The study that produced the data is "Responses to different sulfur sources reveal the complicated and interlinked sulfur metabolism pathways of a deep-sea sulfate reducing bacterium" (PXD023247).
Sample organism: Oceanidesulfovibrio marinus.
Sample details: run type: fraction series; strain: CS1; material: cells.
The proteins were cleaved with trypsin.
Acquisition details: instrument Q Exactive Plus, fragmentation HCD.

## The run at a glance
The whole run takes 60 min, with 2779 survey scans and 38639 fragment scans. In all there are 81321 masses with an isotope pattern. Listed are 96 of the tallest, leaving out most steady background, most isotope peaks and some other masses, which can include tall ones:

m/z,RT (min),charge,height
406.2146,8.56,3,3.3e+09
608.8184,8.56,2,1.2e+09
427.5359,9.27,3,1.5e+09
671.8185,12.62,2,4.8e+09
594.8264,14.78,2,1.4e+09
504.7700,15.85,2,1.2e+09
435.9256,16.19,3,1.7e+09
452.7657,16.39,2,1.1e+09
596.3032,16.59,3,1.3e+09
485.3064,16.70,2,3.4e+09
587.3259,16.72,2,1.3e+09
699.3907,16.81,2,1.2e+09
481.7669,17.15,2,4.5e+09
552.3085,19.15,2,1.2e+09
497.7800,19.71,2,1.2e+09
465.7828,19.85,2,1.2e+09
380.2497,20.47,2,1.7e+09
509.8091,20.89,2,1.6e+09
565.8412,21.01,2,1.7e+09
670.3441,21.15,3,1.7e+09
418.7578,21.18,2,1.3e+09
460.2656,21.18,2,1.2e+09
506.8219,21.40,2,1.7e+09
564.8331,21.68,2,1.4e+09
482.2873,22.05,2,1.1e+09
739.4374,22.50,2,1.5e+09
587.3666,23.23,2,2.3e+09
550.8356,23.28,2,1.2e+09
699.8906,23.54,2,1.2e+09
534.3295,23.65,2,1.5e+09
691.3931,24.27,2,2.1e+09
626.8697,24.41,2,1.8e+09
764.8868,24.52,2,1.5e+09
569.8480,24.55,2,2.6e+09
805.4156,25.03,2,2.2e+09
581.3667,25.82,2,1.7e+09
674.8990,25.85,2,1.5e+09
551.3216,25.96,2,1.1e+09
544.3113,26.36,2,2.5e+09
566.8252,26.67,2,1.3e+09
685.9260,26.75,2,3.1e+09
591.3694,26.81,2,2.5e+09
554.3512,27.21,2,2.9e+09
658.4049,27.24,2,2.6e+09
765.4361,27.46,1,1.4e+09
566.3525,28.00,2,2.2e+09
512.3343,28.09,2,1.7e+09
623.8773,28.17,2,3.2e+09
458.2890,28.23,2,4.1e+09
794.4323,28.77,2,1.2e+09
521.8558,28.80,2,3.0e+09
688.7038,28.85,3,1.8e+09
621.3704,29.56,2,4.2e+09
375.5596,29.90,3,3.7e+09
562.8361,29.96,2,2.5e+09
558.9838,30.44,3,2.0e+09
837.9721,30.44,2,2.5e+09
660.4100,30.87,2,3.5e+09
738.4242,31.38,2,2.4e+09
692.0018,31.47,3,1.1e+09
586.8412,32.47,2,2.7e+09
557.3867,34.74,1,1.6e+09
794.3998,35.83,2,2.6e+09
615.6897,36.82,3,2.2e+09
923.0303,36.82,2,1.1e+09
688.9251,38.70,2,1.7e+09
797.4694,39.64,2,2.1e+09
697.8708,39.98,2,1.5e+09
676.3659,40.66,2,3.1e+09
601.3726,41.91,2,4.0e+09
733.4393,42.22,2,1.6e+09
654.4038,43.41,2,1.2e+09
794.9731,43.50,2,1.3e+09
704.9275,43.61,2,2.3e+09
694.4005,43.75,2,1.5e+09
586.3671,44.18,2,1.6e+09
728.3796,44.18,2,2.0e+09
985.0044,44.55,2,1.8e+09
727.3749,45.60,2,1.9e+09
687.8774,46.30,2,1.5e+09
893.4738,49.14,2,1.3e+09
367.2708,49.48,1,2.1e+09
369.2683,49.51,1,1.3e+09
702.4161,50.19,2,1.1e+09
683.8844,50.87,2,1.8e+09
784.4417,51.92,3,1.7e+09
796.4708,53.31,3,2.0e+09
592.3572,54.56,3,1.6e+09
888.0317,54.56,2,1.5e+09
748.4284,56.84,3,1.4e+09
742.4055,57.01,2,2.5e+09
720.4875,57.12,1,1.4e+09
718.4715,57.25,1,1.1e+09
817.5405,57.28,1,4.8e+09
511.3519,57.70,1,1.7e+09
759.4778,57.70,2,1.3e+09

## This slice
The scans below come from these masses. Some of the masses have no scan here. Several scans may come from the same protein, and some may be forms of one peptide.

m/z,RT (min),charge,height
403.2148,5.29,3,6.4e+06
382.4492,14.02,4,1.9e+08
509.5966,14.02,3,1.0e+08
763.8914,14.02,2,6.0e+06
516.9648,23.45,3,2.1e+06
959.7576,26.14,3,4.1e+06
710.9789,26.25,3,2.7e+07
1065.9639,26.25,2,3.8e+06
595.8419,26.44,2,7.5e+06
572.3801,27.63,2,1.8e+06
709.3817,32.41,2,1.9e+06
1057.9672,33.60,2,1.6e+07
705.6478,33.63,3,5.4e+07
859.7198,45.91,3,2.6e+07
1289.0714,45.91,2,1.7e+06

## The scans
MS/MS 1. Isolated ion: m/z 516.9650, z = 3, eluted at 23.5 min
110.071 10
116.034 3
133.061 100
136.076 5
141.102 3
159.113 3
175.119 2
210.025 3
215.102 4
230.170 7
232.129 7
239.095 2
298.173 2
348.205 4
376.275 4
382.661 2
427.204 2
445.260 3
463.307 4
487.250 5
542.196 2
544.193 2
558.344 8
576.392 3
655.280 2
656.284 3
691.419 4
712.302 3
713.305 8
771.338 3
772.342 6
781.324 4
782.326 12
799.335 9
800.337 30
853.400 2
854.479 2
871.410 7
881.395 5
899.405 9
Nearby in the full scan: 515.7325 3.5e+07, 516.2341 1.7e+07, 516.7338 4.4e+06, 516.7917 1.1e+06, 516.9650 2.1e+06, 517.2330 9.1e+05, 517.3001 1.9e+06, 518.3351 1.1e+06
Proposed peptide: (+229.16)-SLQHYDISK(+229.16) [95%]
Assigned peaks: 110.071 -> immonium H, 136.076 -> immonium Y, 230.170 -> cleaved tag, 348.205 -> b4²⁺, 376.275 -> y1, 463.307 -> y2, 487.250 -> b6²⁺, 558.344 -> b3, 576.392 -> y3, 691.419 -> y4, 854.479 -> y5

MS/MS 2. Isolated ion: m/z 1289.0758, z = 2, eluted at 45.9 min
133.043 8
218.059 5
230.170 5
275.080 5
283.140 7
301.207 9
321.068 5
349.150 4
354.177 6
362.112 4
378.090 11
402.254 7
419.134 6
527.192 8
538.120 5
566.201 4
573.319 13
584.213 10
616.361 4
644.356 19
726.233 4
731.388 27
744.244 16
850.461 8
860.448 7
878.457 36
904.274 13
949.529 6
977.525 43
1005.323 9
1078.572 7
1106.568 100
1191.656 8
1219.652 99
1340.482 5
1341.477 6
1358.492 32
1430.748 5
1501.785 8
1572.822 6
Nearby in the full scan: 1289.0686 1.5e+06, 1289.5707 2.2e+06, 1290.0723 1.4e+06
Proposed peptide: (+229.16)-ATGNASFVELPNAATC(+57.02)C(+57.02)GC(+57.02)GGSF [99%]
Assigned peaks: 133.043 -> immonium C(cam), 218.059 -> internal C(+57.02)G, 230.170 -> cleaved tag, 275.080 -> internal GC(+57.02)G, 283.140 -> internal PNA, 301.207 -> b1, 321.068 -> internal C(+57.02)C(+57.02), 349.150 -> y4-H2O, 354.177 -> internal PNAA, 362.112 -> internal C(+57.02)GGS, 378.090 -> internal C(+57.02)C(+57.02)G, 402.254 -> b2, 527.192 -> y5, 538.120 -> internal C(+57.02)C(+57.02)GC(+57.02), 566.201 -> y6-H2O, 573.319 -> b4, 584.213 -> y6, 616.361 -> a5, 644.356 -> b5, 726.233 -> y7-H2O, 731.388 -> b6, 744.244 -> y7, 850.461 -> a7, 860.448 -> b7-H2O, 878.457 -> b7, 904.274 -> y8, 949.529 -> a8, 977.525 -> b8, 1005.323 -> y9, 1078.572 -> a9, 1106.568 -> b9, 1191.656 -> a10, 1219.652 -> b10, 1340.482 -> y13-H2O, 1341.477 -> y13-NH3, 1358.492 -> y13, 1430.748 -> b12, 1501.785 -> b13, 1572.822 -> b14

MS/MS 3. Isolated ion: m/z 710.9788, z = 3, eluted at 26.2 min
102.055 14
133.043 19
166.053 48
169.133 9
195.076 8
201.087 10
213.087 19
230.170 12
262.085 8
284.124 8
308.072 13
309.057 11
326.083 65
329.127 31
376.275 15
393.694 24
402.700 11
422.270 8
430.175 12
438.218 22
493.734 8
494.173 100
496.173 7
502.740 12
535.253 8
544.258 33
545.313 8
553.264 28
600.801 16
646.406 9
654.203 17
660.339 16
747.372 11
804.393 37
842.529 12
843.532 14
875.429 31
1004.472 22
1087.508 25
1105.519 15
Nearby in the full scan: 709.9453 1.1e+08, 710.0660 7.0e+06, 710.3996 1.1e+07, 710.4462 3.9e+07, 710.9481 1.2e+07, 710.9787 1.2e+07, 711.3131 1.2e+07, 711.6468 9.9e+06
Proposed peptide: (+229.16)-SVEDSGAETLATSC(+57.02)PAC(+57.02)M(+15.99) [99%]
Assigned peaks: 102.055 -> immonium E, 133.043 -> immonium C(cam), 166.053 -> y1, 201.087 -> internal AE, 230.170 -> cleaved tag, 262.085 -> y2-CH4SO, 308.072 -> y2-H2O, 326.083 -> y2, 329.127 -> internal C(+57.02)PA, 430.175 -> y4-CH4SO, 494.173 -> y4, 545.313 -> b3, 654.203 -> y5, 660.339 -> b4, 747.372 -> b5, 804.393 -> b6, 875.429 -> b7, 1004.472 -> b8, 1087.508 -> b9-H2O, 1105.519 -> b9

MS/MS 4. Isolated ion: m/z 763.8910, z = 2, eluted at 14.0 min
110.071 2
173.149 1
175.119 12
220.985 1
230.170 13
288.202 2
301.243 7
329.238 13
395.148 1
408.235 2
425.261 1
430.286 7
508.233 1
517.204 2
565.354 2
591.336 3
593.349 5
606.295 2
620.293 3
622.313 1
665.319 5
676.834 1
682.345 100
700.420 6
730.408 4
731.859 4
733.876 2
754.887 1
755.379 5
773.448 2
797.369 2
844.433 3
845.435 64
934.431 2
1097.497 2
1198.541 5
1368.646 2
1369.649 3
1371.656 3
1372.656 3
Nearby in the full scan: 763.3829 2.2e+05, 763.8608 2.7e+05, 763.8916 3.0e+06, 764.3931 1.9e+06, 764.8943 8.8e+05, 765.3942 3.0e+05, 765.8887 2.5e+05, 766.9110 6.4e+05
Proposed peptide: (+229.16)-VTYHDPC(+57.02)HLR [99%]
Assigned peaks: 110.071 -> immonium H, 175.119 -> y1, 230.170 -> cleaved tag, 288.202 -> y2, 301.243 -> a1, 329.238 -> b1, 395.148 -> internal PC(+57.02)H, 408.235 -> y3-NH3, 425.261 -> y3, 430.286 -> b2, 508.233 -> internal PC(+57.02)HL, 517.204 -> internal TYHD, 565.354 -> a3, 593.349 -> b3, 620.293 -> b8²⁺, 665.319 -> y5-NH3, 676.834 -> b9²⁺, 682.345 -> y5, 730.408 -> b4, 754.887 -> prec-H2O²⁺, 755.379 -> prec-NH3²⁺, 797.369 -> y6, 845.435 -> b5, 934.431 -> y7, 1097.497 -> y8, 1198.541 -> y9

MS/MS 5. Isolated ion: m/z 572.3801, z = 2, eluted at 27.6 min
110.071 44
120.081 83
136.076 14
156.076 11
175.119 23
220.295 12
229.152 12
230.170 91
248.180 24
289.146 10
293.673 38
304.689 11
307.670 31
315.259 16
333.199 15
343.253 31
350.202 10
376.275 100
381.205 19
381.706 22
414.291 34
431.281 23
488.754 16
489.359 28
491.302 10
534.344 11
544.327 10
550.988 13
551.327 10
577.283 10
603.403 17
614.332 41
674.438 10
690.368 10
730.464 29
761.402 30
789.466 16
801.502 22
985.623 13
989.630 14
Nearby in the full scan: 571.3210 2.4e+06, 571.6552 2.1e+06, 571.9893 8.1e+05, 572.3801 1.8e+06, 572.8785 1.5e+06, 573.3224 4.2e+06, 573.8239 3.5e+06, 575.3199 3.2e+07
Proposed peptide: (+229.16)-IAPVSAK(+229.16) [90%]
Assigned peaks: 230.170 -> cleaved tag, 315.259 -> a1, 343.253 -> b1, 376.275 -> y1, 414.291 -> b2, 534.344 -> y3, 730.464 -> y5, 801.502 -> y6

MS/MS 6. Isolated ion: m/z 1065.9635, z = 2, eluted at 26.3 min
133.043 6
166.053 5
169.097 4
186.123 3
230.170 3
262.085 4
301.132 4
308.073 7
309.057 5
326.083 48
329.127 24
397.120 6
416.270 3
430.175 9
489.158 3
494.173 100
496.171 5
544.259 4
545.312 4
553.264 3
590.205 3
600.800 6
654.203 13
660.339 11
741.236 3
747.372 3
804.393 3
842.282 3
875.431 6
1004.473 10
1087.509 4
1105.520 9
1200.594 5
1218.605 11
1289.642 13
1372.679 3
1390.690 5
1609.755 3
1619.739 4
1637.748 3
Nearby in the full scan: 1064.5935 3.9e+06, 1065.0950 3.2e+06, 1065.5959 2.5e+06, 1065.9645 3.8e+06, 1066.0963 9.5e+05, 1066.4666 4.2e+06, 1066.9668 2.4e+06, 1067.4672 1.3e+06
Same neutral mass as scan 3, at another charge and at about the same time. Recurring here: that scan's b6, b7, b8, b9, y1, y2, y4 and y5.
Proposed peptide: (+229.16)-SVEDSGAETLATSC(+57.02)PAC(+57.02)M(+15.99) [99%]
Assigned peaks: 133.043 -> immonium C(cam), 166.053 -> y1, 169.097 -> internal PA, 230.170 -> cleaved tag, 262.085 -> y2-CH4SO, 308.073 -> y2-H2O, 326.083 -> y2, 329.127 -> internal C(+57.02)PA, 397.120 -> y3, 416.270 -> b2, 430.175 -> y4-CH4SO, 489.158 -> internal C(+57.02)PAC(+57.02), 494.173 -> y4, 545.312 -> b3, 590.205 -> y5-CH4SO, 654.203 -> y5, 660.339 -> b4, 741.236 -> y6, 747.372 -> b5, 804.393 -> b6, 842.282 -> y7, 875.431 -> b7, 1004.473 -> b8, 1087.509 -> b9-H2O, 1105.520 -> b9, 1200.594 -> b10-H2O, 1218.605 -> b10, 1289.642 -> b11, 1372.679 -> b12-H2O, 1390.690 -> b12, 1609.755 -> a14, 1619.739 -> b14-H2O, 1637.748 -> b14

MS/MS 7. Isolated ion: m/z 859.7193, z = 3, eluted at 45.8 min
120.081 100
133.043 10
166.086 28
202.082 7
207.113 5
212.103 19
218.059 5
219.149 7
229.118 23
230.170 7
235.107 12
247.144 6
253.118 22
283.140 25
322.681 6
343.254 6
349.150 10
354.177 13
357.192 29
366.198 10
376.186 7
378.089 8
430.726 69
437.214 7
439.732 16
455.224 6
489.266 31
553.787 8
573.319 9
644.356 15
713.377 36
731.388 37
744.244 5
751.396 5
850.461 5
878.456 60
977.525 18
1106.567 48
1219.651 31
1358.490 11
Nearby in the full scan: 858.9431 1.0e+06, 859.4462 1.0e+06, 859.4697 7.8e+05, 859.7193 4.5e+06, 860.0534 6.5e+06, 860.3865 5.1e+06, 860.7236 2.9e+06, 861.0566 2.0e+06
The same neutral mass as scan 2, in a different charge state and at about the same time. Shared peaks include that scan's b5, b6, b7, b8, b9, b10, y7 and y13.
Proposed peptide: (+229.16)-ATGNASFVELPNAATC(+57.02)C(+57.02)GC(+57.02)GGSF [90%]
Assigned peaks: 120.081 -> immonium F, 133.043 -> immonium C(cam), 166.086 -> y1, 202.082 -> internal GGS, 212.103 -> internal PN, 218.059 -> internal C(+57.02)G, 219.149 -> internal FV-CO, 229.118 -> internal VE, 230.170 -> cleaved tag, 235.107 -> y2-H2O, 247.144 -> internal FV, 253.118 -> y2, 283.140 -> internal PNA, 349.150 -> y4-H2O, 354.177 -> internal PNAA, 376.186 -> internal FVE, 378.089 -> internal C(+57.02)C(+57.02)G, 455.224 -> internal PNAAT, 573.319 -> b4, 644.356 -> b5, 713.377 -> b6-H2O, 731.388 -> b6, 744.244 -> y7, 850.461 -> a7, 878.456 -> b7, 977.525 -> b8, 1106.567 -> b9, 1219.651 -> b10, 1358.490 -> y13

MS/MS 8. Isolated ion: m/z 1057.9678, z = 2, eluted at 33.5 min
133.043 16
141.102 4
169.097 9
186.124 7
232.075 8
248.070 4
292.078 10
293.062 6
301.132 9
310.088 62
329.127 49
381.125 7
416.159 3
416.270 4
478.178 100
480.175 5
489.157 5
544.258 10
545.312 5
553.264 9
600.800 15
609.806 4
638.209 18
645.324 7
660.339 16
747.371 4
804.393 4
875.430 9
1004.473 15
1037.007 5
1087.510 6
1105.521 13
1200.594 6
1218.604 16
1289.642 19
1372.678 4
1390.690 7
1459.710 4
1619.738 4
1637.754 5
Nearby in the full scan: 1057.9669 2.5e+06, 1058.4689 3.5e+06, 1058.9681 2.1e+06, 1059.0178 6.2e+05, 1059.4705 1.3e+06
Compared with scan 6, this peptide measures about 15.99 Da lighter. The peaks in common include scan 6's b6, b7, b8, b9, b10, b11, b12 and b14. Shifted by that mass: that scan's y2 to 310.088, y3 to 381.125, y4 to 478.178, y5 to 638.209.
Proposed peptide: (+229.16)-SVEDSGAETLATSC(+57.02)PAC(+57.02)M [99%]
Assigned peaks: 133.043 -> immonium C(cam), 141.102 -> internal PA-CO, 169.097 -> internal PA, 232.075 -> internal AC(+57.02), 248.070 -> internal SC(+57.02), 292.078 -> y2-H2O, 310.088 -> y2, 329.127 -> internal C(+57.02)PA, 381.125 -> y3, 416.159 -> internal SC(+57.02)PA, 416.270 -> b2, 478.178 -> y4, 489.157 -> internal C(+57.02)PAC(+57.02), 545.312 -> b3, 638.209 -> y5, 660.339 -> b4, 747.371 -> b5, 804.393 -> b6, 875.430 -> b7, 1004.473 -> b8, 1087.510 -> b9-H2O, 1105.521 -> b9, 1200.594 -> b10-H2O, 1218.604 -> b10, 1289.642 -> b11, 1372.678 -> b12-H2O, 1390.690 -> b12, 1459.710 -> b13-H2O, 1619.738 -> b14-H2O, 1637.754 -> b14

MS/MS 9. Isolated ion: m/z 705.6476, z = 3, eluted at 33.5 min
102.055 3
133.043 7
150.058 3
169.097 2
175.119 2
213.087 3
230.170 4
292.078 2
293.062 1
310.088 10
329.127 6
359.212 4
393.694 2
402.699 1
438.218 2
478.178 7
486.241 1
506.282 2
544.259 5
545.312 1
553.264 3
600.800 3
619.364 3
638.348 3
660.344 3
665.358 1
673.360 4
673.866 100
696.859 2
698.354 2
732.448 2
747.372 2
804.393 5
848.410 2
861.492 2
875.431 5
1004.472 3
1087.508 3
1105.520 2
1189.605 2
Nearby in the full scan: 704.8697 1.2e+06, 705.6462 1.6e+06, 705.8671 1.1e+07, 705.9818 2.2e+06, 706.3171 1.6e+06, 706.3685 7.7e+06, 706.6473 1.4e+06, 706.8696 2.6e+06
The same neutral mass as scan 8, at another charge and at about the same time. Recurring here: scan 8's b4, b5, b6, b7, b8, b9, y2 and y4.
Proposed peptide: (+229.16)-SVEDSGAETLATSC(+57.02)PAC(+57.02)M [99%]
Assigned peaks: 102.055 -> immonium E, 133.043 -> immonium C(cam), 150.058 -> y1, 230.170 -> cleaved tag, 292.078 -> y2-H2O, 310.088 -> y2, 329.127 -> internal C(+57.02)PA, 478.178 -> y4, 545.312 -> b3, 660.344 -> b4, 747.372 -> b5, 804.393 -> b6, 875.431 -> b7, 1004.472 -> b8, 1087.508 -> b9-H2O, 1105.520 -> b9

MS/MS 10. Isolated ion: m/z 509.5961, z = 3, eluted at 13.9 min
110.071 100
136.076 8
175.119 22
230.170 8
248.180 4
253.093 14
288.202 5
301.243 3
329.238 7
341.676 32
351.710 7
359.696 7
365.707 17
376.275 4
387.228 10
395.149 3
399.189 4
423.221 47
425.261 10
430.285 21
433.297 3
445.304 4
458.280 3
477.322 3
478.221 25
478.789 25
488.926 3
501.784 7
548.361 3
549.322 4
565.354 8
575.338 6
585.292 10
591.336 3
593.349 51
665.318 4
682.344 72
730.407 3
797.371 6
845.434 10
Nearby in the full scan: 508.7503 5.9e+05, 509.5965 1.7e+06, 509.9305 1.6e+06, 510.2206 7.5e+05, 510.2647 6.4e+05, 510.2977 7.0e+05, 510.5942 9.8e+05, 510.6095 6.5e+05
The same neutral mass as scan 4, in a different charge state and at about the same time. Recurring here: scan 4's b3, b4, b5, y1, y2, y3, y5 and y6.
Proposed peptide: (+229.16)-VTYHDPC(+57.02)HLR [99%]
Assigned peaks: 110.071 -> immonium H, 136.076 -> immonium Y, 175.119 -> y1, 230.170 -> cleaved tag, 253.093 -> internal HD, 288.202 -> y2, 301.243 -> a1, 329.238 -> b1, 341.676 -> y5²⁺, 365.707 -> b4²⁺, 395.149 -> internal PC(+57.02)H, 399.189 -> y6²⁺, 423.221 -> b5²⁺, 425.261 -> y3, 430.285 -> b2, 565.354 -> a3, 575.338 -> b3-H2O, 585.292 -> y4, 593.349 -> b3, 665.318 -> y5-NH3, 682.344 -> y5, 730.407 -> b4, 797.371 -> y6, 845.434 -> b5

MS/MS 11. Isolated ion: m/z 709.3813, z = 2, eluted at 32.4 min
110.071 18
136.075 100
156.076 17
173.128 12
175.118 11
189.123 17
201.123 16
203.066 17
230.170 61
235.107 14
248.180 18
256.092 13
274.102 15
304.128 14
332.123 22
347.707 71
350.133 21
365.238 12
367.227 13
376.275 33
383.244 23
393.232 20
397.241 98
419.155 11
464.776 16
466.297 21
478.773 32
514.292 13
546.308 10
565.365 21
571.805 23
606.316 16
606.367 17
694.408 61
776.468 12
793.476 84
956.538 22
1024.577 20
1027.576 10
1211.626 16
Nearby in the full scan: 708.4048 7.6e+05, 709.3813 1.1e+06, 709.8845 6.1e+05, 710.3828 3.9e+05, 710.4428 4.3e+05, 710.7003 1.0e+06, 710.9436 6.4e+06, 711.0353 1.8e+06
Proposed peptide: (+229.16)-HVVEVYADSLG [99%]
Assigned peaks: 110.071 -> immonium H, 136.075 -> immonium Y, 173.128 -> internal SL-CO, 189.123 -> y2, 201.123 -> internal SL, 203.066 -> internal DS, 230.170 -> cleaved tag, 235.107 -> internal YA, 256.092 -> internal ADS-H2O, 274.102 -> internal ADS, 350.133 -> internal YAD, 367.227 -> b1, 397.241 -> b5²⁺, 466.297 -> b2, 478.773 -> b6²⁺, 514.292 -> b7²⁺, 565.365 -> b3, 571.805 -> b8²⁺, 606.316 -> b9-H2O²⁺, 694.408 -> b4, 793.476 -> b5, 956.538 -> b6, 1027.576 -> b7, 1211.626 -> b9-H2O

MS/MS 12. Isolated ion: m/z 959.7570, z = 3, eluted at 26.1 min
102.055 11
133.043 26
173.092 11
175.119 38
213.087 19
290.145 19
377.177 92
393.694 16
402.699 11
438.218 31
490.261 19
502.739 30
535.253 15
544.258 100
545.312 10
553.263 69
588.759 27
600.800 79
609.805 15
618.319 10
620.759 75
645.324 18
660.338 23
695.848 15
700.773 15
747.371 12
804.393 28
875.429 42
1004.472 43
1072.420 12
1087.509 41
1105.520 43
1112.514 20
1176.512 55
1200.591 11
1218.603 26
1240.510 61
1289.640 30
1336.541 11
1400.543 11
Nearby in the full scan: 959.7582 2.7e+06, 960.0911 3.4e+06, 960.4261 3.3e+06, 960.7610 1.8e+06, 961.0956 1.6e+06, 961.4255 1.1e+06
Compared with scan 3, the neutral mass is about 746.33 Da heavier. Shared peaks include scan 3's b3, b4, b5, b6, b7, b8 and b9. Shifted by that mass: scan 3's y2 to 1072.420 (y8 here), y4 to 1240.510 (y10 here), y5 to 1400.543 (y11 here).
Proposed peptide: (+229.16)-SVEDSGAETLATSC(+57.02)PAC(+57.02)M(+15.99)M(+15.99)QISDR [99%]
Assigned peaks: 102.055 -> immonium E, 133.043 -> immonium C(cam), 173.092 -> internal AT, 175.119 -> y1, 290.145 -> y2, 377.177 -> y3, 490.261 -> y4, 545.312 -> b3, 588.759 -> y10-CH4SO²⁺, 618.319 -> y5, 620.759 -> y10²⁺, 660.338 -> b4, 700.773 -> y11²⁺, 747.371 -> b5, 804.393 -> b6, 875.429 -> b7, 1004.472 -> b8, 1072.420 -> y8, 1087.509 -> b9-H2O, 1105.520 -> b9, 1176.512 -> y10-CH4SO, 1200.591 -> b10-H2O, 1218.603 -> b10, 1240.510 -> y10, 1289.640 -> b11, 1336.541 -> y11-CH4SO, 1400.543 -> y11

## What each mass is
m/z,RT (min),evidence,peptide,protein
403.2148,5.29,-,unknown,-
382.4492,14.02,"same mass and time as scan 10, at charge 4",(+229.16)-VTYHDPC(+57.02)HLR,Glycolate oxidase iron-sulfur subunit (A0A6P1ZFR7)
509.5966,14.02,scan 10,(+229.16)-VTYHDPC(+57.02)HLR,Glycolate oxidase iron-sulfur subunit (A0A6P1ZFR7)
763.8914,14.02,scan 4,(+229.16)-VTYHDPC(+57.02)HLR,Glycolate oxidase iron-sulfur subunit (A0A6P1ZFR7)
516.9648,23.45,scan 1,(+229.16)-SLQHYDISK(+229.16),Glycolate oxidase iron-sulfur subunit (A0A6P1ZFR7)
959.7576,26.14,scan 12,(+229.16)-SVEDSGAETLATSC(+57.02)PAC(+57.02)M(+15.99)M(+15.99)QISDR,Glycolate oxidase iron-sulfur subunit (A0A6P1ZFR7)
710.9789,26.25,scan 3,(+229.16)-SVEDSGAETLATSC(+57.02)PAC(+57.02)M(+15.99),Glycolate oxidase iron-sulfur subunit (A0A6P1ZFR7)
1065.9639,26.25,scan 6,(+229.16)-SVEDSGAETLATSC(+57.02)PAC(+57.02)M(+15.99),Glycolate oxidase iron-sulfur subunit (A0A6P1ZFR7)
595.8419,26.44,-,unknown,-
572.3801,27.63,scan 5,(+229.16)-IAPVSAK(+229.16),Glycolate oxidase iron-sulfur subunit (A0A6P1ZFR7)
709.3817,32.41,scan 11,(+229.16)-HVVEVYADSLG,Glycolate oxidase iron-sulfur subunit (A0A6P1ZFR7)
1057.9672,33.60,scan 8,(+229.16)-SVEDSGAETLATSC(+57.02)PAC(+57.02)M,Glycolate oxidase iron-sulfur subunit (A0A6P1ZFR7)
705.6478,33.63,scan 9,(+229.16)-SVEDSGAETLATSC(+57.02)PAC(+57.02)M,Glycolate oxidase iron-sulfur subunit (A0A6P1ZFR7)
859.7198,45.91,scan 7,(+229.16)-ATGNASFVELPNAATC(+57.02)C(+57.02)GC(+57.02)GGSF,Glycolate oxidase iron-sulfur subunit (A0A6P1ZFR7)
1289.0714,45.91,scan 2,(+229.16)-ATGNASFVELPNAATC(+57.02)C(+57.02)GC(+57.02)GGSF,Glycolate oxidase iron-sulfur subunit (A0A6P1ZFR7)

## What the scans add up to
- Scans 1, 2, 3, 4, 5, 6, 7, 8, 9, 10, 11 and 12: 7 peptides of Glycolate oxidase iron-sulfur subunit (DQK91_10495, A0A6P1ZFR7). These scans cover residues 287-293, 318-327, 342-373, 382-405 and 417-427 of its 427 residues.